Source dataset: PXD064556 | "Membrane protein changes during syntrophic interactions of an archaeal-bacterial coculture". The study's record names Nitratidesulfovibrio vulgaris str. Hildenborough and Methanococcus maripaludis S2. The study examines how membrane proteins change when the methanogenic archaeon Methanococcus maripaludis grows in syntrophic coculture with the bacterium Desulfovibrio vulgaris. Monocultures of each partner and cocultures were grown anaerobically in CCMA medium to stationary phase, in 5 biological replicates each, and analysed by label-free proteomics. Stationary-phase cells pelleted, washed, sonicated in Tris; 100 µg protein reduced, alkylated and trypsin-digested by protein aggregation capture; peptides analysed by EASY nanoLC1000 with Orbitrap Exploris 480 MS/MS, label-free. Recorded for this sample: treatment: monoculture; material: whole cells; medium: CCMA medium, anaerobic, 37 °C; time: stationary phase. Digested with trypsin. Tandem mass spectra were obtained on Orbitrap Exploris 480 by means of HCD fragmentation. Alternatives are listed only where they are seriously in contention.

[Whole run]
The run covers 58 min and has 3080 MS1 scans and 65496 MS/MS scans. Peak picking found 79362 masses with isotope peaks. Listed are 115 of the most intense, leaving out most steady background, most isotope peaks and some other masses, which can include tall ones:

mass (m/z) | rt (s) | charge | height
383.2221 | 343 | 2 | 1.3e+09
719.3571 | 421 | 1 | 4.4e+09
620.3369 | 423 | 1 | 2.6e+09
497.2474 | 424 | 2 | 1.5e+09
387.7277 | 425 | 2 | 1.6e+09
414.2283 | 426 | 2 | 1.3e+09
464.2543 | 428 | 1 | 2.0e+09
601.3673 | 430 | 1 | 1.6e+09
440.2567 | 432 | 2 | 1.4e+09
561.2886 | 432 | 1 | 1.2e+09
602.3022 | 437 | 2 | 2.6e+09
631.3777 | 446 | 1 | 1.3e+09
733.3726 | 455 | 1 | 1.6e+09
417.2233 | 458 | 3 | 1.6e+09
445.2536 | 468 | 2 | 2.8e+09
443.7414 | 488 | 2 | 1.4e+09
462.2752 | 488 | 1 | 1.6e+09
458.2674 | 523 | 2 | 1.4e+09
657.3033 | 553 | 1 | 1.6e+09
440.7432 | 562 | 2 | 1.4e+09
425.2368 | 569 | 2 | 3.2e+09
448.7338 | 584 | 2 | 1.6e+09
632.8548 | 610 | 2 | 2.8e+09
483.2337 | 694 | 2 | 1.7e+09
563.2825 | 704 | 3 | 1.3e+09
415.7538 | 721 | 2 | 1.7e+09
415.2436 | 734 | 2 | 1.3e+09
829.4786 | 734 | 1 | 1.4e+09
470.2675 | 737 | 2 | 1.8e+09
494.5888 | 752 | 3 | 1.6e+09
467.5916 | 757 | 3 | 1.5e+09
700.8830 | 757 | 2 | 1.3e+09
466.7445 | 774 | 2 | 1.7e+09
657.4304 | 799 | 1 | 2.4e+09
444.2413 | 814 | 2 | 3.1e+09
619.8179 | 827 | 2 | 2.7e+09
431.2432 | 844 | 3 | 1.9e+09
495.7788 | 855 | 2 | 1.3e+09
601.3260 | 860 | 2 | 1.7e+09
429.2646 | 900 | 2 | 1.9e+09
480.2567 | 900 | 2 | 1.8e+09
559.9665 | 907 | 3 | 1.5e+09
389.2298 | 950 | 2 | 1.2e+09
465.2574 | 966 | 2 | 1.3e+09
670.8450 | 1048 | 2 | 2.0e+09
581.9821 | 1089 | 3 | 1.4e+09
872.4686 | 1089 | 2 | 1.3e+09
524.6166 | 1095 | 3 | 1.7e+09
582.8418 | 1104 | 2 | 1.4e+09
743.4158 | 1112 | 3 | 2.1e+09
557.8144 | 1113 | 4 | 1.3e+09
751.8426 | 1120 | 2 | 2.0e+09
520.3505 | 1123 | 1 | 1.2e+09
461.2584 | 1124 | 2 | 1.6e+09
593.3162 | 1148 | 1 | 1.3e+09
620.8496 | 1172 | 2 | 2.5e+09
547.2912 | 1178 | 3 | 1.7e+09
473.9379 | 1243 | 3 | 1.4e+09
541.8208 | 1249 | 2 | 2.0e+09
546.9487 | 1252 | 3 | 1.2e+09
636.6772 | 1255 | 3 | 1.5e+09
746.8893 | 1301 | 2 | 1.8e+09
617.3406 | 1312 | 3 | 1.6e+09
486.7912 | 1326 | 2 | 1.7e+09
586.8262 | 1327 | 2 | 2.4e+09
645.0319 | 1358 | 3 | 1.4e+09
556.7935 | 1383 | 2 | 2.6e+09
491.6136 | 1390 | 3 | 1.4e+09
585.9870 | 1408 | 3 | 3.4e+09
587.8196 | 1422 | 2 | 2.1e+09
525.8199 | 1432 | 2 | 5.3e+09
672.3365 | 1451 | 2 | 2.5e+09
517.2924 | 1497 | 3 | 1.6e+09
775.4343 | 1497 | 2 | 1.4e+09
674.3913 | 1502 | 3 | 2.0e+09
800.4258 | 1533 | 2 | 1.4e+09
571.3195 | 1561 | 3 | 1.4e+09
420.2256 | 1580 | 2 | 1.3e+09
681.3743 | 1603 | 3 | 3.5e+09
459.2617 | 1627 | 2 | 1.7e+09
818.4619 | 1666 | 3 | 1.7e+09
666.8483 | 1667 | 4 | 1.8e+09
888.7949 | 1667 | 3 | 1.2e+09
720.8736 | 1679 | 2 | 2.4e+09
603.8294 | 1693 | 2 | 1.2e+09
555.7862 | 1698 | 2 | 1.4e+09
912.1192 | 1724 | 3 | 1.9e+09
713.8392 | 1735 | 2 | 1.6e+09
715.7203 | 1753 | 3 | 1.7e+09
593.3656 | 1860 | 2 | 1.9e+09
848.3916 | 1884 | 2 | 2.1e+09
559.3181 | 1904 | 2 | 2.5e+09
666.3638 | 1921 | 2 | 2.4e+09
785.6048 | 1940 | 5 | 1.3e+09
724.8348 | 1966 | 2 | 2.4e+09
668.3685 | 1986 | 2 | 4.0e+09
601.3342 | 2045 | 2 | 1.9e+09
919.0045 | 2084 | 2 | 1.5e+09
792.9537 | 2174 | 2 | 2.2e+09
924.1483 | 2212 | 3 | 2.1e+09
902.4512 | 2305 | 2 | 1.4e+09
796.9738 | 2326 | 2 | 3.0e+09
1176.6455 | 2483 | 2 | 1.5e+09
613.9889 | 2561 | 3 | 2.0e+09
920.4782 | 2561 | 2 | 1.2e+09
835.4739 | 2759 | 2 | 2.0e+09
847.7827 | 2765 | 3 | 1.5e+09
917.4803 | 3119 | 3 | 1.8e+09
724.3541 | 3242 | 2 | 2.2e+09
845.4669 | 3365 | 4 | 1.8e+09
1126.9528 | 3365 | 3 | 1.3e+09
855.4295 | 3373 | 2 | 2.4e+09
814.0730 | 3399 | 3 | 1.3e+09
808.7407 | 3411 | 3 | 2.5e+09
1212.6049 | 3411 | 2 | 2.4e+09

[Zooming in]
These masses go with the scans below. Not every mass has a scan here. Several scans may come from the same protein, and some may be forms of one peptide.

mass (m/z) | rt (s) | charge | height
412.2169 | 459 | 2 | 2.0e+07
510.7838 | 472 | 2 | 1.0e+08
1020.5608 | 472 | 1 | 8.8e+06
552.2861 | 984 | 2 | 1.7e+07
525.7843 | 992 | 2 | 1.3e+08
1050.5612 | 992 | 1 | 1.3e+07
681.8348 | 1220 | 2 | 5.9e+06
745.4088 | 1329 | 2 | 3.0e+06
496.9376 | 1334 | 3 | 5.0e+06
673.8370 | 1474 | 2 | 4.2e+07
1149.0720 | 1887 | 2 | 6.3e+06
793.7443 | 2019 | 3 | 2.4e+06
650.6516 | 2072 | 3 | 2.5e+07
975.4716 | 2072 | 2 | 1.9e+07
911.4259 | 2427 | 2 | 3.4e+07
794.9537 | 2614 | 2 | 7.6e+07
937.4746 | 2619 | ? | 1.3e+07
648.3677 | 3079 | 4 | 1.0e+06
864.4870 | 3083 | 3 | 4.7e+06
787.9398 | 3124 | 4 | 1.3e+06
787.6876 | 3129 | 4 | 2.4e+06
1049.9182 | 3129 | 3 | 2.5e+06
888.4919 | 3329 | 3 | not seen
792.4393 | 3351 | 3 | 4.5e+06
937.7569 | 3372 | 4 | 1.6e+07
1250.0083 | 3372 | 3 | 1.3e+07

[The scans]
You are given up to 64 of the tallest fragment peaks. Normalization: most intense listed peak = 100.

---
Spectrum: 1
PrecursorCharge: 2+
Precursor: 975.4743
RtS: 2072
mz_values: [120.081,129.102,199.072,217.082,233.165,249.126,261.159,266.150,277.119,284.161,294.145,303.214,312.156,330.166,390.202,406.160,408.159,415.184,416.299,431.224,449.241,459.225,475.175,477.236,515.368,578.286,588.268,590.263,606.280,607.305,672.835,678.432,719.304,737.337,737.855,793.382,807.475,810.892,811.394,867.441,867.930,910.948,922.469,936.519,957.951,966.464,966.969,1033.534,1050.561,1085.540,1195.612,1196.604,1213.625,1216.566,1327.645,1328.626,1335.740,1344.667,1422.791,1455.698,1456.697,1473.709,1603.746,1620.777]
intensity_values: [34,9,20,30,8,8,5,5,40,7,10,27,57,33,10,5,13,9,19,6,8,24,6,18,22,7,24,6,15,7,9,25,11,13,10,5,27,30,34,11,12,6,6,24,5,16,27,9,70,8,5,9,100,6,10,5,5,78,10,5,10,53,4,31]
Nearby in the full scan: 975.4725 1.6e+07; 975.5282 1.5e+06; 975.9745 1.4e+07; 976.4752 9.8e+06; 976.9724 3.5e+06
ID: ESIFEMYNEEYVIRK
ID confidence: 0.50
Not ruled out: ESIFEMYNEEYVLRK (confidence 0.50)
I/L variants: identical fragment masses.
Source protein: Conserved hypothetical archaeal protein (MMP0629, Q6LZJ8)
Assignments (first sequence): y2 (303.214), y3 (416.299), y4 (515.368), y5 (678.432), y6 (807.475), y7 (936.519), y8 (1050.561), y9 (1213.625), y10 (1344.667), y10^2+ (672.835), y11 (1473.709), y12 (1620.777), y12^2+ (810.892), y13^2+ (867.441), y14^2+ (910.948), b2 (217.082), b3 (330.166), b4 (477.236), b5 (606.280), y1-H2O (129.102), y8-NH3 (1033.534), y9-H2O (1195.612), y9-NH3 (1196.604), y10-NH3 (1327.645), y11-H2O (1455.698), y12-NH3 (1603.746), b2-H2O (199.072), b3-H2O (312.156), b4-H2O (459.225), b5-H2O (588.268), b6-H2O (719.304), a4 (449.241), a5 (578.286), p-H2O^2+ (966.464), internal IF-CO (233.165), internal FE-CO (249.126), internal IF (261.159), internal FE (277.119), internal IFE (390.202), internal FEM (408.159), imm F (120.081), y12^2+ isotope (811.394), p-H2O^2+ isotope (966.969)

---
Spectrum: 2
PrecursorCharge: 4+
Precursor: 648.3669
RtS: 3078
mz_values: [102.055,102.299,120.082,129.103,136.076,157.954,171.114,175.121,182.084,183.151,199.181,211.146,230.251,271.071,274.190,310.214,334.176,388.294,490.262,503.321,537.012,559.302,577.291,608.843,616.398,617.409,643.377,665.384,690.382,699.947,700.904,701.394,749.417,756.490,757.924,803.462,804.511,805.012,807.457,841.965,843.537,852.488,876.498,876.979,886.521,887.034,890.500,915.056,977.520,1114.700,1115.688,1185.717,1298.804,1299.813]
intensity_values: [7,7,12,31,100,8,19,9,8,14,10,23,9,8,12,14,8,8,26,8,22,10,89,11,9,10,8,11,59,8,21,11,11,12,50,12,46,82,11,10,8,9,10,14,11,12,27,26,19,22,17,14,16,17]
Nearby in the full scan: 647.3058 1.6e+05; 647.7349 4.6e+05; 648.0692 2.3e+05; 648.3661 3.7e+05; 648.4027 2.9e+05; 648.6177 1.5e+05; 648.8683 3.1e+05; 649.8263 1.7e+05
ID: SKTIESVEKTLIANVSSLLSSEVR
ID confidence: 0.99
Not ruled out: n/a
Source protein: Conserved hypothetical archaeal protein (MMP0629, Q6LZJ8)
Assignments: y1 (175.121), y2 (274.190), y4 (490.262), y5 (577.291), y6 (690.382), y7 (803.462), y8 (890.500), y9 (977.520), b5 (559.302), b11^2+ (608.843), b12^2+ (665.384), b13^2+ (700.904), b14^2+ (757.924), b15^2+ (807.457), b14-NH3^2+ (749.417), b16-H2O^2+ (841.965), imm E (102.055)
Further peaks fit a co-eluting peptide: IGYPLVLATGLNIIDKIK/3 at m/z 647.73, with b2 (171.114), b3 (334.176), y3 (388.294), y4 (503.321), b6 (643.377), y11 (1185.717), y12 (1298.804)

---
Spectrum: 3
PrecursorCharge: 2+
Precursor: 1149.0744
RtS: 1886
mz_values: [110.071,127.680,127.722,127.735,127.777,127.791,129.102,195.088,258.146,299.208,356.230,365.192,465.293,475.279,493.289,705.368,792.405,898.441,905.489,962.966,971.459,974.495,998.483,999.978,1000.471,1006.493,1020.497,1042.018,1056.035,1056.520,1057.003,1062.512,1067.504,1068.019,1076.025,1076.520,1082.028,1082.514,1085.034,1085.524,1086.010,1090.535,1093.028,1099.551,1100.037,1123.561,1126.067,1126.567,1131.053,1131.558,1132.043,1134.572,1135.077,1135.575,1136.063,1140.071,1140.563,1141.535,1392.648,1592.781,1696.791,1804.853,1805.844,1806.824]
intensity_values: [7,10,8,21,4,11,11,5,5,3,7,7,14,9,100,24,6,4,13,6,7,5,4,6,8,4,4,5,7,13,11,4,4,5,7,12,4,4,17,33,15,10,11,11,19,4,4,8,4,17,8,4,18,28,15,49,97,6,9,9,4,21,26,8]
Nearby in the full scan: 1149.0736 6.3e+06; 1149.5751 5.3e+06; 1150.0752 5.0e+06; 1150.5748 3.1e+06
ID: no reliable match

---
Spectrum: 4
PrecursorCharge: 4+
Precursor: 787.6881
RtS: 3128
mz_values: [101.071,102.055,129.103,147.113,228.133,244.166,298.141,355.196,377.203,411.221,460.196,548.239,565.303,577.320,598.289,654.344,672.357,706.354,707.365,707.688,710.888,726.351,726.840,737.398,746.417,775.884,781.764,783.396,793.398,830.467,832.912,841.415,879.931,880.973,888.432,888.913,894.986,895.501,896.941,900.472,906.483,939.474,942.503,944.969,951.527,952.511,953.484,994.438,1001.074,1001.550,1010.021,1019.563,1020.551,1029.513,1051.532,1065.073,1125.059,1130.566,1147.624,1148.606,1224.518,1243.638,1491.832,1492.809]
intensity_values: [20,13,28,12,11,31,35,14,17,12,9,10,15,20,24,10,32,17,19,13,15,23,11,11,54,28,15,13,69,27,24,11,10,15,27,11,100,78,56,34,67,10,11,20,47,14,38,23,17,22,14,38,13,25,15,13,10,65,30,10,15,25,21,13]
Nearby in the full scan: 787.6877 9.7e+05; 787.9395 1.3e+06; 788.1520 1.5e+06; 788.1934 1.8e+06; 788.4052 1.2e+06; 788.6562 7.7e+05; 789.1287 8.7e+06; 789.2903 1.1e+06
ID: EGLGKKPYLYSAIAPAELVQLISESITEK
ID confidence: 0.99
Not ruled out: n/a
Source protein: Conserved hypothetical archaeal protein (MMP0629, Q6LZJ8)
Assignments: y1 (147.113), y3 (377.203), y5 (577.320), y6 (706.354), y7 (793.398), y8 (906.483), y9 (1019.563), y10 (1147.624), b12^2+ (654.344), b13^2+ (710.888), b14 (1491.832), b14^2+ (746.417), b16^2+ (830.467), b17^2+ (894.986), b18^2+ (951.527), b19^2+ (1001.074), b20^2+ (1065.073), y1-H2O (129.103), y9-H2O (1001.550), y10-H2O^2+ (565.303), b14-H2O^2+ (737.398), b18-H2O^2+ (942.503), b28-NH3^2+ (1492.809), a1 (102.055), internal VQ (228.133), internal PAE (298.141), imm Q (101.071)

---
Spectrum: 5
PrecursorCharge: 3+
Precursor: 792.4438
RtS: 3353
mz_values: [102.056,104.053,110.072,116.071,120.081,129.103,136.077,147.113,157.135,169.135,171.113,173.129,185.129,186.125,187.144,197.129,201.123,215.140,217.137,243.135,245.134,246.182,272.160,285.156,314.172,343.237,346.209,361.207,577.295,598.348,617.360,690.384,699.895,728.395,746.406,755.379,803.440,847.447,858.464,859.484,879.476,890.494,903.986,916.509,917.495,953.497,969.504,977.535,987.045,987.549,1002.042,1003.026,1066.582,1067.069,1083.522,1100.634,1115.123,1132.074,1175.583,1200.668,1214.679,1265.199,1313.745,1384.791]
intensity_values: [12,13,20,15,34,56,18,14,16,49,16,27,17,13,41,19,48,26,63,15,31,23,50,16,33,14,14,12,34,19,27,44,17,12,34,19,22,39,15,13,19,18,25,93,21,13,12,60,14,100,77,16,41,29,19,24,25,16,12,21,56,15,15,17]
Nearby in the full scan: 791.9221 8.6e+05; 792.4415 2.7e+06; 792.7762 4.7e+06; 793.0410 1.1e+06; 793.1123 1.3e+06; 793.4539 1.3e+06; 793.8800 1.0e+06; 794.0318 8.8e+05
Compared with scan 2, this peptide measures about 215.13 Da lighter. The peaks in common include scan 2's y5, y6, y8 and y9. Moved by the same mass, divided by the ion's charge: scan 2's b15^2+ to 699.895 (b13^2+ here).
ID: TIESVEKTLIANVSSLLSSEVR
ID confidence: 0.85
Not ruled out: none of these (confidence 0.15)
Source protein: Conserved hypothetical archaeal protein (MMP0629, Q6LZJ8)
Assignments: y5 (577.295), y6 (690.384), y8 (890.494), y9 (977.535), b2 (215.140), b13^2+ (699.895), b19^2+ (987.045), b2-H2O (197.129), a2 (187.144), imm E (102.056)
Further peaks fit a co-eluting peptide: TVAVNLAGIEGTLAAGK/2 at m/z 792.96, with y1 (147.113), b2 (201.123), b3 (272.160), y4 (346.209), y7 (617.360), y8 (746.406), y10 (916.509), y11 (987.549), y12 (1100.634), y13 (1214.679), y14 (1313.745), y15 (1384.791)

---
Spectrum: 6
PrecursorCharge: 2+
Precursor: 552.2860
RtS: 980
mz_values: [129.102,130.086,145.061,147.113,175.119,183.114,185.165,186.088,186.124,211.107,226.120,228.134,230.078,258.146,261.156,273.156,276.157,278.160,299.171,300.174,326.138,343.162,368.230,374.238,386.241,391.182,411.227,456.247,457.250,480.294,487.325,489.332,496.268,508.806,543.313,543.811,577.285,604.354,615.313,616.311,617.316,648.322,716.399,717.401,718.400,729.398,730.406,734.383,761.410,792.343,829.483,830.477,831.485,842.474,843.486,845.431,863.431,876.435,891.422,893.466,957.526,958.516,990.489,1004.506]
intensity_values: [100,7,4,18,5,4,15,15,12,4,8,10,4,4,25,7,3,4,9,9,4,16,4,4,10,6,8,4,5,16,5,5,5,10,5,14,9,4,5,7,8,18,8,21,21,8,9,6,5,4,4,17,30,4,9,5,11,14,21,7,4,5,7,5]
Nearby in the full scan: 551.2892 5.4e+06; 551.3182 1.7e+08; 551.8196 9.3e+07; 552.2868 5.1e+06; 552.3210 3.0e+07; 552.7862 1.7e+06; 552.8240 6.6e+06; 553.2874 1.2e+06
ID: LNDLASVDEK
ID confidence: 0.99
Not ruled out: n/a
Source protein: Conserved hypothetical archaeal protein (MMP0629, Q6LZJ8)
Assignments: y1 (147.113), y2 (276.157), y3 (391.182), y5 (577.285), y6 (648.322), y7 (761.410), y8 (876.435), b2 (228.134), b3 (343.162), b4 (456.247), y1-H2O (129.102), y1-NH3 (130.086), y2-H2O (258.146), b2-NH3 (211.107), b3-NH3 (326.138)

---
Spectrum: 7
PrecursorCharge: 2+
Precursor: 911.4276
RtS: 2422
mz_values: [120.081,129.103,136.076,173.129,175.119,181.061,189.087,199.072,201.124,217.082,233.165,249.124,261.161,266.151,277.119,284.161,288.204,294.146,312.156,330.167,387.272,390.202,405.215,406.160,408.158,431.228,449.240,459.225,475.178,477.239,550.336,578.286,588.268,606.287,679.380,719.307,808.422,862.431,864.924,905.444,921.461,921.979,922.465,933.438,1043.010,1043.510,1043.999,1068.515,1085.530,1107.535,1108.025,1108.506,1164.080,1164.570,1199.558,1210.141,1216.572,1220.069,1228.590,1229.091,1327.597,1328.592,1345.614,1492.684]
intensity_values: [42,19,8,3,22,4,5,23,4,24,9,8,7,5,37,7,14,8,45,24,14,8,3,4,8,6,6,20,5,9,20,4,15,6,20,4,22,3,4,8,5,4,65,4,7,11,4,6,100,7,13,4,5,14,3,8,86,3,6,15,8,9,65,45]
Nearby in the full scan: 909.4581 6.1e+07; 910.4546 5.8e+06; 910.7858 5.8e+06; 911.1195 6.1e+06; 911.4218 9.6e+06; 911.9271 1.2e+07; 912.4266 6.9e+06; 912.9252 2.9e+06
ID: ESIFEMYNEEYVIR
ID confidence: 0.50
Not ruled out: ESIFEMYNEEYVLR (confidence 0.50)
I/L variants: identical fragment masses.
Source protein: Conserved hypothetical archaeal protein (MMP0629, Q6LZJ8)
Assignments (first sequence): y1 (175.119), y2 (288.204), y3 (387.272), y4 (550.336), y5 (679.380), y6 (808.422), y7 (922.465), y8 (1085.530), y9 (1216.572), y10 (1345.614), y11 (1492.684), b2 (217.082), b3 (330.167), b4 (477.239), y7-NH3 (905.444), y10-H2O (1327.597), y10-NH3 (1328.592), b2-H2O (199.072), b3-H2O (312.156), b4-H2O (459.225), b5-H2O (588.268), b6-H2O (719.307), a2 (189.087), a4 (449.240), internal SI-CO (173.129), internal SI (201.124), internal IF-CO (233.165), internal FE-CO (249.124), internal IF (261.161), internal FE (277.119), internal IFE (390.202), internal FEM (408.158), imm F (120.081), imm Y (136.076)

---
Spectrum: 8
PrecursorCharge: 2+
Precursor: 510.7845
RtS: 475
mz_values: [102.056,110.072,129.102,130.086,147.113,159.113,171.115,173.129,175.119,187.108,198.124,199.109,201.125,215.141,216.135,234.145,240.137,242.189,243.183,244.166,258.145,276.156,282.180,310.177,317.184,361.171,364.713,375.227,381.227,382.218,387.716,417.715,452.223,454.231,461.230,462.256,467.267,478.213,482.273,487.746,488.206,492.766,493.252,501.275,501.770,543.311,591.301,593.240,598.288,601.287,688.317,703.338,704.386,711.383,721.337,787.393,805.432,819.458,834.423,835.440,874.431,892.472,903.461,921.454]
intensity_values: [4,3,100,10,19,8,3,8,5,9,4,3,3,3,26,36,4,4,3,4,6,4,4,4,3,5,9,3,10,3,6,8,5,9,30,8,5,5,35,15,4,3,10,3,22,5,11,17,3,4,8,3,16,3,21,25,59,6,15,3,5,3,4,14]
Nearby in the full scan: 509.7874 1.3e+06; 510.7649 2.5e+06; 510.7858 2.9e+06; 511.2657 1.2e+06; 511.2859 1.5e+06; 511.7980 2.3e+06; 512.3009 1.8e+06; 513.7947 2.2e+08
ID: SKTIESVEK
ID confidence: 0.99
Not ruled out: n/a
Source protein: Conserved hypothetical archaeal protein (MMP0629, Q6LZJ8)
Assignments: y1 (147.113), y2 (276.156), y3 (375.227), y4 (462.256), y5 (591.301), y6 (704.386), y7 (805.432), y8^2+ (467.267), b2 (216.135), b3 (317.184), y1-H2O (129.102), y1-NH3 (130.086), y2-H2O (258.145), b2-H2O (198.124), b2-NH3 (199.109), imm E (102.056)

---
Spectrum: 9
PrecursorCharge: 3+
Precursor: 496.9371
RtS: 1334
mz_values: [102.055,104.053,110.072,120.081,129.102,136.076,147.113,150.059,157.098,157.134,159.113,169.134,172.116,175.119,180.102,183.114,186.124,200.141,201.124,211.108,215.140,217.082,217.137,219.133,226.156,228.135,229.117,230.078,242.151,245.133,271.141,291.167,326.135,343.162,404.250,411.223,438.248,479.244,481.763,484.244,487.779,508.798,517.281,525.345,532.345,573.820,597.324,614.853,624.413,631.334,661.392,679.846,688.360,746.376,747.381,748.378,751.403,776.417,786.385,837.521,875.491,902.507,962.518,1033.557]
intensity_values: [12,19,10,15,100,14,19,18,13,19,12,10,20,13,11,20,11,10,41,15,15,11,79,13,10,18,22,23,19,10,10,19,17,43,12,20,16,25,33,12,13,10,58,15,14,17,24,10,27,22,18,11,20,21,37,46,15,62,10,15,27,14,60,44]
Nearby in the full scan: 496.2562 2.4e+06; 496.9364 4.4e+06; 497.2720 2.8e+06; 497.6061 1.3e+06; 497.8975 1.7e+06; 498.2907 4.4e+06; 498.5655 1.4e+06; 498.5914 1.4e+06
Against scan 6, the neutral mass is about 385.23 Da heavier. The peaks in common include scan 6's b2, b3 and y1. Shifted by that mass: scan 6's y2 to 661.392 (y6 here), y3 to 776.417 (y7 here), y5 to 962.518 (y9 here), y6 to 1033.557 (y10 here).
ID: LNDLASVDEKISGK
ID confidence: 0.99
Not ruled out: n/a
Source protein: Conserved hypothetical archaeal protein (MMP0629, Q6LZJ8)
Assignments: y1 (147.113), y3 (291.167), y4 (404.250), y5 (532.345), y6 (661.392), y7 (776.417), y8 (875.491), y8^2+ (438.248), y9 (962.518), y9^2+ (481.763), y10 (1033.557), y10^2+ (517.281), y11^2+ (573.820), y12^2+ (631.334), y13^2+ (688.360), b2 (228.135), b3 (343.162), y1-H2O (129.102), y2-H2O (186.124), y13-NH3^2+ (679.846), b2-NH3 (211.108), b3-NH3 (326.135), a2 (200.141), imm E (102.055)

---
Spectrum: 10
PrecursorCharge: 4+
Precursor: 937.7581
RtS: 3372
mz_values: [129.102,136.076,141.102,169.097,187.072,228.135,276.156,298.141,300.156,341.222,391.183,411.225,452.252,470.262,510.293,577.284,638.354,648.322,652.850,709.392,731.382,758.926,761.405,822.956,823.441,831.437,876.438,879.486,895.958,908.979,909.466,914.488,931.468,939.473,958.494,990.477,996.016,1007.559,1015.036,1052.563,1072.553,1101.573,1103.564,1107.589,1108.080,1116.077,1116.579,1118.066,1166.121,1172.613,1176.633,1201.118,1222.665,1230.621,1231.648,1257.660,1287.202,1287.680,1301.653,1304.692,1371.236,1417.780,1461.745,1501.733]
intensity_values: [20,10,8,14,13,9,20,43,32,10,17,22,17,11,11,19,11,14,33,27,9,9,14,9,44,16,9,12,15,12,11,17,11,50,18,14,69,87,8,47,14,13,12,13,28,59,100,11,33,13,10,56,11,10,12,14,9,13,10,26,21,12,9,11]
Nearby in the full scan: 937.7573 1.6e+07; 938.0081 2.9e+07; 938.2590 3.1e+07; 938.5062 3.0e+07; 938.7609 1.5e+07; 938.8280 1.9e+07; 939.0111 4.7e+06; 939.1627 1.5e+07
Compared with scan 6, the neutral mass is about 2644.45 Da heavier. Shared peaks include scan 6's y2, y3, y5, y6, y7 and y8.
ID: KPYLYSAIAPAELVQLISESITEKLNDLASVDEK
ID confidence: 0.99
Not ruled out: n/a
Source protein: Conserved hypothetical archaeal protein (MMP0629, Q6LZJ8)
Assignments: y2 (276.156), y3 (391.183), y5 (577.284), y6 (648.322), y7 (761.405), y8 (876.438), y9 (990.477), y10 (1103.564), y11 (1231.648), y11^3+ (411.225), y13 (1461.745), y13^2+ (731.382), y15^2+ (831.437), y16^2+ (895.958), y17^2+ (939.473), y18^2+ (996.016), y19^2+ (1052.563), y20^2+ (1116.579), y21^2+ (1166.121), y22^2+ (1222.665), y25^2+ (1371.236), y25^3+ (914.488), b7 (823.441), b9 (1007.559), b12 (1304.692), b12^2+ (652.850), b13 (1417.780), b13^2+ (709.392), b14^2+ (758.926), b15^2+ (822.956), y1-H2O (129.102), y20-H2O^2+ (1107.589), y20-NH3^2+ (1108.080), internal AP-CO (141.102), internal AP (169.097), internal VQ (228.135), internal PAE (298.141), internal DLA (300.156), internal LVQ (341.222), internal ELVQ (470.262), internal PAELV (510.293), internal PAELVQ (638.354), imm Y (136.076)

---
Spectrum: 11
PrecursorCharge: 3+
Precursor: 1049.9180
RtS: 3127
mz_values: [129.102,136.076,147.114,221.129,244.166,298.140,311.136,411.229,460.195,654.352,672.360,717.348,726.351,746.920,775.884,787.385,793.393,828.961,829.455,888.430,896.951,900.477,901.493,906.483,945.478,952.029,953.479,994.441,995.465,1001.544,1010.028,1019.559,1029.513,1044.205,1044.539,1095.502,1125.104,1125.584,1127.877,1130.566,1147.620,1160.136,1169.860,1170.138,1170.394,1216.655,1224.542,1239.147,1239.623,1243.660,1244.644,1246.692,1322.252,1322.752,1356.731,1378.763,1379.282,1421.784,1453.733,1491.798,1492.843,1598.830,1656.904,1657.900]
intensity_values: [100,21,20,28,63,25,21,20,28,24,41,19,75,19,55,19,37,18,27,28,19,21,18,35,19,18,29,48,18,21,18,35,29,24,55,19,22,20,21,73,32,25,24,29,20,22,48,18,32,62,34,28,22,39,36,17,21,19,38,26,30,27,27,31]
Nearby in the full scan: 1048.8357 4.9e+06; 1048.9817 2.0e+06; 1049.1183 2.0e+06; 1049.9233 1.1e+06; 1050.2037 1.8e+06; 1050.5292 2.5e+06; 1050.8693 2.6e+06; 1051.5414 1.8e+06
The same neutral mass as scan 4, in a different charge state and at about the same time. The peaks in common include that scan's b12^2+, y1, y7, y8, y9 and y10.
ID: EGLGKKPYLYSAIAPAELVQLISESITEK
ID confidence: 0.90
Not ruled out: n/a
Source protein: Conserved hypothetical archaeal protein (MMP0629, Q6LZJ8)
Assignments: y1 (147.114), y7 (793.393), y8 (906.483), y9 (1019.559), y10 (1147.620), y11 (1246.692), y15 (1656.904), y15^2+ (828.961), b12^2+ (654.352), b14 (1491.798), y1-H2O (129.102), y9-H2O (1001.544), imm Y (136.076), y15^2+ isotope (829.455), y15 isotope (1657.900)
Further peaks fit a co-eluting peptide: RGMDFGSSGVTEKVVNQLLTELDGLEEPK/3 at m/z 1050.19, with y2 (244.166), b4 (460.195), y6 (672.360), y7 (787.385), b10 (994.441), y9 (1029.513), y12 (1356.731), y14 (1598.830)

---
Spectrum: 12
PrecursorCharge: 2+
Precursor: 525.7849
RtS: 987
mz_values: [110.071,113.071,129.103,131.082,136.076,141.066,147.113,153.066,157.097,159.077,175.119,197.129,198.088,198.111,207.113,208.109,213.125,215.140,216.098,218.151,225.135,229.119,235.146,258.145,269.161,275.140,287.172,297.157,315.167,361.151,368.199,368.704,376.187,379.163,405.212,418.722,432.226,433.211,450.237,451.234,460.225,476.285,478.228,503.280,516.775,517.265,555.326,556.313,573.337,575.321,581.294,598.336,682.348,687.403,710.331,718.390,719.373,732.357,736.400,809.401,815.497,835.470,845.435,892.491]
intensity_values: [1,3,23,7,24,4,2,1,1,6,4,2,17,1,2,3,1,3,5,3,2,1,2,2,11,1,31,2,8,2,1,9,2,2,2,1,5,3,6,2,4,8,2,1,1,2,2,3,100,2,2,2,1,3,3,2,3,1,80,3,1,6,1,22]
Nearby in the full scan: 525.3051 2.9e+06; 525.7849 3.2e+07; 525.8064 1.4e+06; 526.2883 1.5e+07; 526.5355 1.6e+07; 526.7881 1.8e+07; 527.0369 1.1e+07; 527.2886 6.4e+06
ID: GTGVYPSTIR
ID confidence: 0.99
Not ruled out: n/a
Source protein: Conserved hypothetical archaeal protein (MMP0629, Q6LZJ8)
Assignments: y1 (175.119), y4 (476.285), y5 (573.337), y5^2+ (287.172), y6 (736.400), y6^2+ (368.704), y7 (835.470), y8 (892.491), b2 (159.077), b3 (216.098), b4 (315.167), b5 (478.228), y5-H2O (555.326), y5-NH3 (556.313), y6-H2O (718.390), y6-NH3 (719.373), b2-H2O (141.066), b3-H2O (198.088), b4-H2O (297.157), b5-H2O (460.225), a2 (131.082), a5 (450.237), p-H2O^2+ (516.775), p-NH3^2+ (517.265), internal GV-CO (129.103), internal GV (157.097), internal TI-H2O (197.129), internal TI (215.140), internal TGV (258.145), imm Y (136.076)

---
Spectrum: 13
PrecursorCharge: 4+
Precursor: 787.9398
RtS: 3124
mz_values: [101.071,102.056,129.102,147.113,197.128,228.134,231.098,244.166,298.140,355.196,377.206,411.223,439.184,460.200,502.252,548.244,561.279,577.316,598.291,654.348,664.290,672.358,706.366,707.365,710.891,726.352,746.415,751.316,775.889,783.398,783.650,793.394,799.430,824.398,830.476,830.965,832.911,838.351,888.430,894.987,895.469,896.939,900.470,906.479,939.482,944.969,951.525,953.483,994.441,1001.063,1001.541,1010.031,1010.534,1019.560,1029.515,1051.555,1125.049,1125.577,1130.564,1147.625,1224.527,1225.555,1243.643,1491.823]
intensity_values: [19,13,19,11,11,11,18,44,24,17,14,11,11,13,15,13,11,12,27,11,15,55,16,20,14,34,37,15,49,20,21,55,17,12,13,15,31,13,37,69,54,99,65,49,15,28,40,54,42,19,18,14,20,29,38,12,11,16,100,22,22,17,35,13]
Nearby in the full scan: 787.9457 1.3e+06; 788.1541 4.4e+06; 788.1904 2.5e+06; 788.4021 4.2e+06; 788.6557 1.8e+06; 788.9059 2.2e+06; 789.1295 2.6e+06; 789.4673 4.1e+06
ID: EGLGKKPYLYSAIAPAELVQLISESITEK as its M+1 isotope
ID confidence: 0.90
Not ruled out: n/a
Source protein: Conserved hypothetical archaeal protein (MMP0629, Q6LZJ8)
Assignments: y1 (147.113), y3 (377.206), y5 (577.316), y6 (706.366), y7 (793.394), y8 (906.479), y9 (1019.560), y10 (1147.625), b12^2+ (654.348), b13^2+ (710.891), b14 (1491.823), b14^2+ (746.415), b17^2+ (894.987), b18^2+ (951.525), b19^2+ (1001.063), y1-H2O (129.102), y9-H2O (1001.541), a1 (102.056), internal GLG (228.134), internal PAE (298.140), internal PAEL (411.223), imm Q (101.071), y6 isotope (707.365)

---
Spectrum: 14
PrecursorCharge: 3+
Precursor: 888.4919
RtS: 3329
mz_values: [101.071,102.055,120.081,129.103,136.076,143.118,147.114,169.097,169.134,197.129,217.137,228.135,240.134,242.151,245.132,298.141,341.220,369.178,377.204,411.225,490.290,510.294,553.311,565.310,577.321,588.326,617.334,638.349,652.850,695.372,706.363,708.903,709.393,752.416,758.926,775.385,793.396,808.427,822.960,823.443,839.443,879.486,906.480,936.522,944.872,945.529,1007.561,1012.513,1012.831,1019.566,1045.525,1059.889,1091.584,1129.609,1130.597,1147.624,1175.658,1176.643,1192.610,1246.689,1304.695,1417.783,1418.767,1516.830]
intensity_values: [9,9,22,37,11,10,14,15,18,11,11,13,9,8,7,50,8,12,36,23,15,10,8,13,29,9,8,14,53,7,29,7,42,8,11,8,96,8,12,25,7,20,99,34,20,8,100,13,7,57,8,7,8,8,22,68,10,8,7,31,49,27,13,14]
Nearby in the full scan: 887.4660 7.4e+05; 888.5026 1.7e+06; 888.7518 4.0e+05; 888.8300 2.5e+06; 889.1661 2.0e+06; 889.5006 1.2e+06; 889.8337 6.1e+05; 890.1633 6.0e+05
Against scan 4, this peptide measures about 484.27 Da lighter. Recurring here: that scan's y1, y3, y5, y6, y7, y8, y9 and y10. Moved by the same mass, divided by the ion's charge: scan 4's b14 to 1007.561 (b9 here), b16^2+ to 588.326 (b11^2+ here), b17^2+ to 652.850 (b12^2+ here), b18^2+ to 709.393 (b13^2+ here), b19^2+ to 758.926 (b14^2+ here).
ID: KPYLYSAIAPAELVQLISESITEK
ID confidence: 0.99
Not ruled out: n/a
Source protein: Conserved hypothetical archaeal protein (MMP0629, Q6LZJ8)
Assignments: y1 (147.114), y3 (377.204), y4 (490.290), y5 (577.321), y6 (706.363), y7 (793.396), y8 (906.480), y9 (1019.566), y10 (1147.624), y11 (1246.689), b7 (823.443), b8 (936.522), b9 (1007.561), b11 (1175.658), b11^2+ (588.326), b12 (1304.695), b12^2+ (652.850), b13 (1417.783), b13^2+ (709.393), b14^2+ (758.926), b15^2+ (822.960), y1-H2O (129.103), y7-H2O (775.385), y10-H2O (1129.609), y10-NH3 (1130.597), y10-H2O^2+ (565.310), internal AP (169.097), internal VQ (228.135), internal APA (240.134), internal QL (242.151), internal PAE (298.141), internal LVQ (341.220), internal APAE (369.178), internal PAEL (411.225), internal PAELV (510.294), internal PAELVQ (638.349), imm Q (101.071), imm E (102.055), imm Y (136.076)

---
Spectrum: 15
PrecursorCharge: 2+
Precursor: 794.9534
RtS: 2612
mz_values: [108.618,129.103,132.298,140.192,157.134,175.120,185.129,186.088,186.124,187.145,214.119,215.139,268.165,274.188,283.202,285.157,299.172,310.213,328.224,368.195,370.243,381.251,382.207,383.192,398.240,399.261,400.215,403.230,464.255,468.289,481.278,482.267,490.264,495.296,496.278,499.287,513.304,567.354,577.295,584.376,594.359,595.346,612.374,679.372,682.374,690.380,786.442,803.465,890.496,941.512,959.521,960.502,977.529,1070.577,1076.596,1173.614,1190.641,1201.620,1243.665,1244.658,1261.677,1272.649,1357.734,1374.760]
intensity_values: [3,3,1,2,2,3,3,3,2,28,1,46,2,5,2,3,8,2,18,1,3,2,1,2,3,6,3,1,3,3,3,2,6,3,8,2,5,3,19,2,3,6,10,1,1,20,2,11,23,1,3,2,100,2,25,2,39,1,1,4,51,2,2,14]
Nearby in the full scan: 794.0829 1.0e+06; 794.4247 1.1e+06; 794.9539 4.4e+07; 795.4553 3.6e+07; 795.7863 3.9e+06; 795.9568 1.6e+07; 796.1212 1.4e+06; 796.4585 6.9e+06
Compared with scan 5, the neutral mass is about 786.42 Da lighter. The peaks in common include that scan's b2, y5, y6, y8 and y9.
ID: TLIANVSSLLSSEVR
ID confidence: 0.99
Not ruled out: n/a
Source protein: Conserved hypothetical archaeal protein (MMP0629, Q6LZJ8)
Assignments: y1 (175.120), y2 (274.188), y3 (403.230), y4 (490.264), y5 (577.295), y6 (690.380), y7 (803.465), y8 (890.496), y9 (977.529), y10 (1076.596), y11 (1190.641), y12 (1261.677), y13 (1374.760), b2 (215.139), b3 (328.224), b4 (399.261), b5 (513.304), b6 (612.374), b8 (786.442), y9-H2O (959.521), y9-NH3 (960.502), y11-NH3 (1173.614), y12-H2O (1243.665), y12-NH3 (1244.658), y13-NH3 (1357.734), y13-NH3^2+ (679.372), b3-H2O (310.213), b4-H2O (381.251), b5-H2O (495.296), b5-NH3 (496.278), b6-H2O (594.359), b6-NH3 (595.346), b7-NH3 (682.374), a2 (187.145), a6 (584.376), internal IA-CO (157.134), internal IA (185.129), internal AN (186.088), internal NV-CO (186.124), internal NV (214.119), internal ANV (285.157), internal IAN (299.172), internal IANV (398.240)

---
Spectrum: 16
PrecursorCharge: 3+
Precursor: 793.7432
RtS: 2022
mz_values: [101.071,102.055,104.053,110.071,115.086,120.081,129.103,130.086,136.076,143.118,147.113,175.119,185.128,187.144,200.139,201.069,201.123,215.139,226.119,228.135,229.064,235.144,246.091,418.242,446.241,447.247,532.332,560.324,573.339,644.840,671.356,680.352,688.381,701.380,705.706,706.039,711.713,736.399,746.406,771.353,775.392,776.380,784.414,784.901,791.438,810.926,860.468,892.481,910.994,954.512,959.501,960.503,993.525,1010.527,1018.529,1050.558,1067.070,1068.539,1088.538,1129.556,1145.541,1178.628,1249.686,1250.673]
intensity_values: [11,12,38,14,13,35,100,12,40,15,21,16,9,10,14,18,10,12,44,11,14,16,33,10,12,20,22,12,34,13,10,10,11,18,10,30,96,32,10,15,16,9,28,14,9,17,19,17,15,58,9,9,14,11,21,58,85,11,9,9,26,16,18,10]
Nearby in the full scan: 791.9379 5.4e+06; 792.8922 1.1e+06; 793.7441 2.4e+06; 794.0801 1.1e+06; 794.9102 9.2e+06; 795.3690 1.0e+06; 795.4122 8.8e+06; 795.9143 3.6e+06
ID: MNPQSTVEEIAKGTGVYPSTIR as its M+1 isotope
ID confidence: 0.99
Not ruled out: n/a
Source protein: Conserved hypothetical archaeal protein (MMP0629, Q6LZJ8)
Assignments: y1 (175.119), y5 (573.339), y6 (736.399), y7^2+ (418.242), y8 (892.481), y9 (993.525), y10 (1050.558), y12 (1249.686), y14^2+ (746.406), y15^2+ (810.926), y16^2+ (860.468), y17^2+ (910.994), y18^2+ (954.512), y19^2+ (1018.529), y20^2+ (1067.070), y20^3+ (711.713), b2 (246.091), b2-NH3 (229.064), imm Q (101.071), imm E (102.055), imm M (104.053), imm Y (136.076)

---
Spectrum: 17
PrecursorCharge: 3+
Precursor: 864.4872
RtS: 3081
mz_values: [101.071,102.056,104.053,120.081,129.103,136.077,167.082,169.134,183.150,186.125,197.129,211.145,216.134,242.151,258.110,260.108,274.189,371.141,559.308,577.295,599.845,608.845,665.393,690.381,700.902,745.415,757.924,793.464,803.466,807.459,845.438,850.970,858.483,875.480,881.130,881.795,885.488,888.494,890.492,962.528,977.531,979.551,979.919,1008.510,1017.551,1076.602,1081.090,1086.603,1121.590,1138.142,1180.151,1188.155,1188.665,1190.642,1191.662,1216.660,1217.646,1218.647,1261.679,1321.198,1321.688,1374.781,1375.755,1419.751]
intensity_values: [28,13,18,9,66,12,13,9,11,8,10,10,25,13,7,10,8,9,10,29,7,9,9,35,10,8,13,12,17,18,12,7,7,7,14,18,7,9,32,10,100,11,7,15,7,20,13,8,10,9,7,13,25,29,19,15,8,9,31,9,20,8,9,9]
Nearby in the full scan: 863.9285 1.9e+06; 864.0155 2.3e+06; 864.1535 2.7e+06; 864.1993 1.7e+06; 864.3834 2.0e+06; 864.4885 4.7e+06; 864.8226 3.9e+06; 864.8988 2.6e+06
ID: SKTIESVEKTLIANVSSLLSSEVR as its M+1 isotope
ID confidence: 0.99
Not ruled out: n/a
Source protein: Conserved hypothetical archaeal protein (MMP0629, Q6LZJ8)
Assignments: y2 (274.189), y5 (577.295), y6 (690.381), y7 (803.466), y8 (890.492), y9 (977.531), y10 (1076.602), y11 (1190.642), y12 (1261.679), y13 (1374.781), y20^2+ (1081.090), y22^2+ (1188.155), b2 (216.134), b5 (559.308), b7 (745.415), b11 (1216.660), b11^2+ (608.845), b12^2+ (665.393), b13^2+ (700.902), b14^2+ (757.924), b15^2+ (807.459), b16^2+ (850.970), b11-H2O^2+ (599.845), b17-H2O^2+ (885.488), p-NH3^3+ (858.483), imm E (102.056), y22^2+ isotope (1188.665)

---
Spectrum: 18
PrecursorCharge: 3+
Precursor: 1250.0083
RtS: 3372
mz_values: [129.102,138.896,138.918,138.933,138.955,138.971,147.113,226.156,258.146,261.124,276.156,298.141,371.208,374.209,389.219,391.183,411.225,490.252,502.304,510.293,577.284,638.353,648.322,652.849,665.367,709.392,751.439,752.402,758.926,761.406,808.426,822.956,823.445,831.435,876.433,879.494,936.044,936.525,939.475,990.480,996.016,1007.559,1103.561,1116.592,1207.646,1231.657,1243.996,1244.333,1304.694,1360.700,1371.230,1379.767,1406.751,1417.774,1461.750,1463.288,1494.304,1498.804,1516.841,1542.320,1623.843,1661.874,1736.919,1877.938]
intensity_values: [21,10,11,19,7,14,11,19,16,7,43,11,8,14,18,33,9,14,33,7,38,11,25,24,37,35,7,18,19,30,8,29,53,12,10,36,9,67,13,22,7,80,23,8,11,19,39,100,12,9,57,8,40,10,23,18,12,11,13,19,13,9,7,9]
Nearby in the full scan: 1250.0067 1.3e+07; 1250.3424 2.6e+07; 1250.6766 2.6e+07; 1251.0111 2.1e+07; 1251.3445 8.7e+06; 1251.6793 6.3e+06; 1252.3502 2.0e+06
Same neutral mass as scan 10, at another charge and at about the same time. The peaks in common include scan 10's y10, y11, y13, y15^2+, y17^2+, y18^2+, y20^2+ and y25^2+.
ID: KPYLYSAIAPAELVQLISESITEKLNDLASVDEK
ID confidence: 0.99
Not ruled out: n/a
Source protein: Conserved hypothetical archaeal protein (MMP0629, Q6LZJ8)
Assignments: y1 (147.113), y2 (276.156), y3 (391.183), y4 (490.252), y5 (577.284), y6 (648.322), y7 (761.406), y8 (876.433), y9 (990.480), y10 (1103.561), y11 (1231.657), y12 (1360.700), y13 (1461.750), y15 (1661.874), y15^2+ (831.435), y17 (1877.938), y17^2+ (939.475), y18^2+ (996.016), y20^2+ (1116.592), y25^2+ (1371.230), y26^2+ (1406.751), y27^2+ (1463.288), y28^2+ (1498.804), y29^2+ (1542.320), y30^2+ (1623.843), b2 (226.156), b3 (389.219), b4 (502.304), b5 (665.367), b6 (752.402), b7 (823.445), b8 (936.525), b9 (1007.559), b12 (1304.694), b12^2+ (652.849), b13 (1417.774), b13^2+ (709.392), b14 (1516.841), b14^2+ (758.926), b15^2+ (822.956), b16^2+ (879.494), b17^2+ (936.044), b25^2+ (1379.767), b27^2+ (1494.304), b32^2+ (1736.919), y1-H2O (129.102), y2-H2O (258.146), b3-H2O (371.208), p-H2O^3+ (1243.996), p-NH3^3+ (1244.333), internal PY (261.124), internal PAE (298.141), internal PYL (374.209), internal PAEL (411.225), internal PAELV (510.293), internal PAELVQ (638.353)

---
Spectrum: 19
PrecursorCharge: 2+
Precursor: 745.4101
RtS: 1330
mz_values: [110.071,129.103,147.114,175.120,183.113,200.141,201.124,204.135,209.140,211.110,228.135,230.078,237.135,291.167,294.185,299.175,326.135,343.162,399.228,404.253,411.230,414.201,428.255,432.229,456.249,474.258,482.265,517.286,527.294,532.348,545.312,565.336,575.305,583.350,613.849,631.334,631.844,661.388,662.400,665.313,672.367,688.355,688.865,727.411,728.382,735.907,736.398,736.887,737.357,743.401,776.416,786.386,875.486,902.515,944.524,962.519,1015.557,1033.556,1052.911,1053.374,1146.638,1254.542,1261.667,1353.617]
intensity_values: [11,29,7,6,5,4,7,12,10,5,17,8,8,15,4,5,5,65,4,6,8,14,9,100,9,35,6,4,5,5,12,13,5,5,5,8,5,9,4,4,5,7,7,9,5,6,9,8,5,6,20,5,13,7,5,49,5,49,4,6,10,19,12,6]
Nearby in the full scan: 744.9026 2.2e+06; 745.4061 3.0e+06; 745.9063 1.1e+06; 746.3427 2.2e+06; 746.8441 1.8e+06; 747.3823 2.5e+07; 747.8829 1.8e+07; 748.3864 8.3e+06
ID: LNDLASVDEKISGK as its M+1 isotope
ID confidence: 0.90
Not ruled out: n/a
Source protein: Conserved hypothetical archaeal protein (MMP0629, Q6LZJ8)
Assignments: y1 (147.114), y2 (204.135), y3 (291.167), y4 (404.253), y5 (532.348), y6 (661.388), y7 (776.416), y8 (875.486), y9 (962.519), y10 (1033.556), y10^2+ (517.286), y11 (1146.638), y12 (1261.667), y12^2+ (631.334), y13^2+ (688.355), b2 (228.135), b3 (343.162), b4 (456.249), y1-H2O (129.103), b2-NH3 (211.110), b3-NH3 (326.135), a2 (200.141), a4 (428.255), internal IS-H2O (183.113), internal IS (201.124), internal ND (230.078), internal NDLA (414.201)

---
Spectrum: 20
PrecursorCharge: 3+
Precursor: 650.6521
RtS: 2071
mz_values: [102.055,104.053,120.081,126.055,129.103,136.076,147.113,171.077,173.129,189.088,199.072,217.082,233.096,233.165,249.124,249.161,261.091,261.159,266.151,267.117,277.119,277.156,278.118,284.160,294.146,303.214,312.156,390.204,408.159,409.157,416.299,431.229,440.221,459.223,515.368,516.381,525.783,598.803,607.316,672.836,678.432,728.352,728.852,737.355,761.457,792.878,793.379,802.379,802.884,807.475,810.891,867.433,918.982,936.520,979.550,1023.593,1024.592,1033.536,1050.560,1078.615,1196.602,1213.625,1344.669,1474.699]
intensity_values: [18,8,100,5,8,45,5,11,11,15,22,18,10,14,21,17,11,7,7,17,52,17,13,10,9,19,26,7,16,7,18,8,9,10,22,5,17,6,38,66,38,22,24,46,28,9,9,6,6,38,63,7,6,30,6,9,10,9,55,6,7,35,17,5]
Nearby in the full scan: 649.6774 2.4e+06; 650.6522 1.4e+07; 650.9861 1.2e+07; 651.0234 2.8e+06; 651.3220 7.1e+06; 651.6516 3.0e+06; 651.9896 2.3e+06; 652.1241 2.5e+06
ID: ESIFEMYNEEYVIRK
ID confidence: 0.50
Not ruled out: ESIFEMYNEEYVLRK (confidence 0.50)
I/L variants: identical fragment masses.
Source protein: Conserved hypothetical archaeal protein (MMP0629, Q6LZJ8)
Assignments (first sequence): y1 (147.113), y2 (303.214), y3 (416.299), y4 (515.368), y5 (678.432), y6 (807.475), y7 (936.520), y8 (1050.560), y8^2+ (525.783), y9 (1213.625), y9^2+ (607.316), y10 (1344.669), y10^2+ (672.836), y11^2+ (737.355), y12^2+ (810.891), y13^2+ (867.433), b2 (217.082), y1-H2O (129.103), y8-NH3 (1033.536), y9-NH3 (1196.602), y9-NH3^2+ (598.803), y11-H2O^2+ (728.352), y12-NH3^2+ (802.379), b2-H2O (199.072), b3-H2O (312.156), b4-H2O (459.223), a1 (102.055), a2 (189.088), internal EM-CO (233.096), internal IF-CO (233.165), internal FE-CO (249.124), internal EM (261.091), internal IF (261.159), internal FE (277.119), internal IFE (390.204), internal FEM (408.159), internal MYN (409.157), imm M (104.053), imm F (120.081), imm Y (136.076), y11-H2O^2+ isotope (728.852), y12-NH3^2+ isotope (802.884)

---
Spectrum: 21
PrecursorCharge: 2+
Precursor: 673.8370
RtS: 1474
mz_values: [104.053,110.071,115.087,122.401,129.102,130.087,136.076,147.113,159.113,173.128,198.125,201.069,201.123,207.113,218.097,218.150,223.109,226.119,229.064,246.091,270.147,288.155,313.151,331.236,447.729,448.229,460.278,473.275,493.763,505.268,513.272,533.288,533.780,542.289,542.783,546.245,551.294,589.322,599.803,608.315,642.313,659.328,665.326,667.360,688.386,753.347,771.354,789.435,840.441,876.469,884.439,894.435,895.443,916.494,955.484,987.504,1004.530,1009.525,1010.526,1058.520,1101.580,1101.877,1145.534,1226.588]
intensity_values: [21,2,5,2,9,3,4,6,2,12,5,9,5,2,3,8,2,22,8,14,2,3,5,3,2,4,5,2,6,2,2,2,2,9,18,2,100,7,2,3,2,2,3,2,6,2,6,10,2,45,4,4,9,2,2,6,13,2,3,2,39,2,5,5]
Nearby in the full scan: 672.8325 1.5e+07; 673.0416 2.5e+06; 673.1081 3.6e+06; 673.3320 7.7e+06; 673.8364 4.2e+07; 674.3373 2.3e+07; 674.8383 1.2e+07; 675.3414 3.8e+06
ID: MNPQSTVEEIAK
ID confidence: 0.99
Not ruled out: n/a
Source protein: Conserved hypothetical archaeal protein (MMP0629, Q6LZJ8)
Assignments: y1 (147.113), y2 (218.150), y3 (331.236), y4 (460.278), y5 (589.322), y6 (688.386), y7 (789.435), y8 (876.469), y9 (1004.530), y10 (1101.580), y10^2+ (551.294), y11^2+ (608.315), b2 (246.091), y1-H2O (129.102), y1-NH3 (130.087), y2-NH3 (201.123), y9-NH3 (987.504), y9-H2O^2+ (493.763), y10-H2O^2+ (542.289), y10-NH3^2+ (542.783), y11-NH3^2+ (599.803), b2-NH3 (229.064), a2 (218.097), p-NH3^2+ (665.326), internal PQ-CO (198.125), internal PQ (226.119), internal STV-H2O (270.147), internal STV (288.155), internal PQS (313.151), internal PQSTVE (642.313), imm M (104.053)

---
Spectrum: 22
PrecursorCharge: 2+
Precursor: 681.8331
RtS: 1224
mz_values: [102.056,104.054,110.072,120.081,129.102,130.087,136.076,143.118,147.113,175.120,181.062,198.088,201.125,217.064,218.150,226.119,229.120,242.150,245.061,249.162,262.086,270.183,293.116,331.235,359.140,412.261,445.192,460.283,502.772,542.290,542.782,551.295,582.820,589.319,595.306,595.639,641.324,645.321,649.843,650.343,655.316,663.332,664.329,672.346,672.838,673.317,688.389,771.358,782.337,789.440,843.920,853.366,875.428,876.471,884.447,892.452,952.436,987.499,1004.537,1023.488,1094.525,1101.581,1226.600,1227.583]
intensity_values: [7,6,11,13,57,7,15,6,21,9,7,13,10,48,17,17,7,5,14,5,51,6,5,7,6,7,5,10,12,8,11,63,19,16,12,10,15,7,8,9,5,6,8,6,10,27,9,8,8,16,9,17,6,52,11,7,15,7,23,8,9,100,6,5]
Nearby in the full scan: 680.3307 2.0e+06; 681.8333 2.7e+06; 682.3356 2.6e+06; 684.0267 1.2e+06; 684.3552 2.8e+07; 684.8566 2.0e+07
Relative to scan 21, this peptide measures about 15.99 Da heavier. Shared peaks include scan 21's y4, y5, y6, y7, y8, y9, y10 and y10^2+. Moved by the same mass: scan 21's b2 to 262.086.
ID: M[+15.9949]NPQSTVEEIAK
ID confidence: 0.99
Not ruled out: n/a
Source protein: Conserved hypothetical archaeal protein (MMP0629, Q6LZJ8)
Assignments: y1 (147.113), y2 (218.150), y3 (331.235), y4 (460.283), y5 (589.319), y6 (688.389), y7 (789.440), y8 (876.471), y9 (1004.537), y9^2+ (502.772), y10 (1101.581), y10^2+ (551.295), b2 (262.086), b3 (359.140), y1-H2O (129.102), y1-NH3 (130.087), y2-NH3 (201.125), y9-NH3 (987.499), y10-H2O^2+ (542.290), y10-NH3^2+ (542.782), b2-CH4SO (198.088), b2-NH3 (245.061), p-NH3^2+ (673.317), internal PQ (226.119), internal VE (229.120), imm E (102.056), imm M (104.054)

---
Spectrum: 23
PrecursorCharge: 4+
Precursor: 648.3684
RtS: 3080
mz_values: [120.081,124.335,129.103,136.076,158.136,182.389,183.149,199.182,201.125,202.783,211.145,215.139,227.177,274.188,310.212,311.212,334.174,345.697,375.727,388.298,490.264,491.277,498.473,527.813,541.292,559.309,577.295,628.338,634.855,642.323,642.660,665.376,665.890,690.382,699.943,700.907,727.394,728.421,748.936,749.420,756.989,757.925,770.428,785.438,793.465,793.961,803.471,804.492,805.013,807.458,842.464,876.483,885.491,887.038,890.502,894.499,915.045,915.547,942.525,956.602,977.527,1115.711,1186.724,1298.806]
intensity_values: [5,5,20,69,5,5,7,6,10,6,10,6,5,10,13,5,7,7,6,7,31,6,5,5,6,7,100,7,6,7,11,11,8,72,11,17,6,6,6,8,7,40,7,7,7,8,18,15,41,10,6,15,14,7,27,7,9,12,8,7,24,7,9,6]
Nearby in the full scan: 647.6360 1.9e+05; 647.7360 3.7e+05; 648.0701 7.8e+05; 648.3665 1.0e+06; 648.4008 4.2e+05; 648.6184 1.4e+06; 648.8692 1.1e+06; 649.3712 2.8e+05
The same precursor as scan 2 and at about the same time. The peaks in common include scan 2's b15^2+, y2, y4, y5, y6, y7, y8 and y9.
ID: SKTIESVEKTLIANVSSLLSSEVR
ID confidence: 0.90
Not ruled out: n/a
Source protein: Conserved hypothetical archaeal protein (MMP0629, Q6LZJ8)
Assignments: y2 (274.188), y4 (490.264), y5 (577.295), y6 (690.382), y6^2+ (345.697), y7 (803.471), y8 (890.502), y9 (977.527), b5 (559.309), b12^2+ (665.376), b13^2+ (700.907), b14^2+ (757.925), b15^2+ (807.458), b17^2+ (894.499), b5-H2O (541.292), b6-H2O (628.338), b7-H2O (727.394), b14-NH3^2+ (749.420), b16-NH3^2+ (842.464), b17-H2O^2+ (885.491), b18-NH3^2+ (942.525), internal LI-CO (199.182), internal SL (201.125), internal TI (215.139), internal LI (227.177)

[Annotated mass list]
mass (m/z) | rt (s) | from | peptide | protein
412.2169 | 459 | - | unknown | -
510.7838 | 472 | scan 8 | SKTIESVEK | Conserved hypothetical archaeal protein (Q6LZJ8)
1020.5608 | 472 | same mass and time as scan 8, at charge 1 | SKTIESVEK | Conserved hypothetical archaeal protein (Q6LZJ8)
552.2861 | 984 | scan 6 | LNDLASVDEK | Conserved hypothetical archaeal protein (Q6LZJ8)
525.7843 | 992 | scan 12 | GTGVYPSTIR | Conserved hypothetical archaeal protein (Q6LZJ8)
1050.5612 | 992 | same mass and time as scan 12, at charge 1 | GTGVYPSTIR | Conserved hypothetical archaeal protein (Q6LZJ8)
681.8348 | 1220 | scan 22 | M[+15.9949]NPQSTVEEIAK | Conserved hypothetical archaeal protein (Q6LZJ8)
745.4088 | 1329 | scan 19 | LNDLASVDEKISGK as its M+1 isotope | Conserved hypothetical archaeal protein (Q6LZJ8)
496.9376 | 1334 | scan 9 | LNDLASVDEKISGK | Conserved hypothetical archaeal protein (Q6LZJ8)
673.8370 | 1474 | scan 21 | MNPQSTVEEIAK | Conserved hypothetical archaeal protein (Q6LZJ8)
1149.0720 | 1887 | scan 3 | unknown | -
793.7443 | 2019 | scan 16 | MNPQSTVEEIAKGTGVYPSTIR as its M+1 isotope | Conserved hypothetical archaeal protein (Q6LZJ8)
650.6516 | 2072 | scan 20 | ESIFEMYNEEYVIRK (I or L uncertain) | Conserved hypothetical archaeal protein (Q6LZJ8)
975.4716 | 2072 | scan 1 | ESIFEMYNEEYVIRK (I or L uncertain) | Conserved hypothetical archaeal protein (Q6LZJ8)
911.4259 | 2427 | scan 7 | ESIFEMYNEEYVIR (I or L uncertain) | Conserved hypothetical archaeal protein (Q6LZJ8)
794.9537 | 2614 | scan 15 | TLIANVSSLLSSEVR | Conserved hypothetical archaeal protein (Q6LZJ8)
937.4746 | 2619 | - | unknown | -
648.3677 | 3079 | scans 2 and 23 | SKTIESVEKTLIANVSSLLSSEVR | Conserved hypothetical archaeal protein (Q6LZJ8)
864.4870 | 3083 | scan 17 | SKTIESVEKTLIANVSSLLSSEVR as its M+1 isotope | Conserved hypothetical archaeal protein (Q6LZJ8)
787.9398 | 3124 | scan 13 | EGLGKKPYLYSAIAPAELVQLISESITEK as its M+1 isotope | Conserved hypothetical archaeal protein (Q6LZJ8)
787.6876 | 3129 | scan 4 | EGLGKKPYLYSAIAPAELVQLISESITEK | Conserved hypothetical archaeal protein (Q6LZJ8)
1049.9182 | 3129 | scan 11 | EGLGKKPYLYSAIAPAELVQLISESITEK | Conserved hypothetical archaeal protein (Q6LZJ8)
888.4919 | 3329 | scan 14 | KPYLYSAIAPAELVQLISESITEK | Conserved hypothetical archaeal protein (Q6LZJ8)
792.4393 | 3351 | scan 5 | TIESVEKTLIANVSSLLSSEVR | Conserved hypothetical archaeal protein (Q6LZJ8)
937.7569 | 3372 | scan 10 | KPYLYSAIAPAELVQLISESITEKLNDLASVDEK | Conserved hypothetical archaeal protein (Q6LZJ8)
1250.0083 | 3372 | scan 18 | KPYLYSAIAPAELVQLISESITEKLNDLASVDEK | Conserved hypothetical archaeal protein (Q6LZJ8)

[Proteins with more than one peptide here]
- Scans 1, 2, 4, 5, 6, 7, 8, 9, 10, 11, 12, 13, 14, 15, 16, 17, 18, 19, 20, 21, 22 and 23: 14 peptides of Conserved hypothetical archaeal protein (MMP0629, Q6LZJ8). These scans cover residues 2-25, 34-70 and 75-117 of its 132 residues.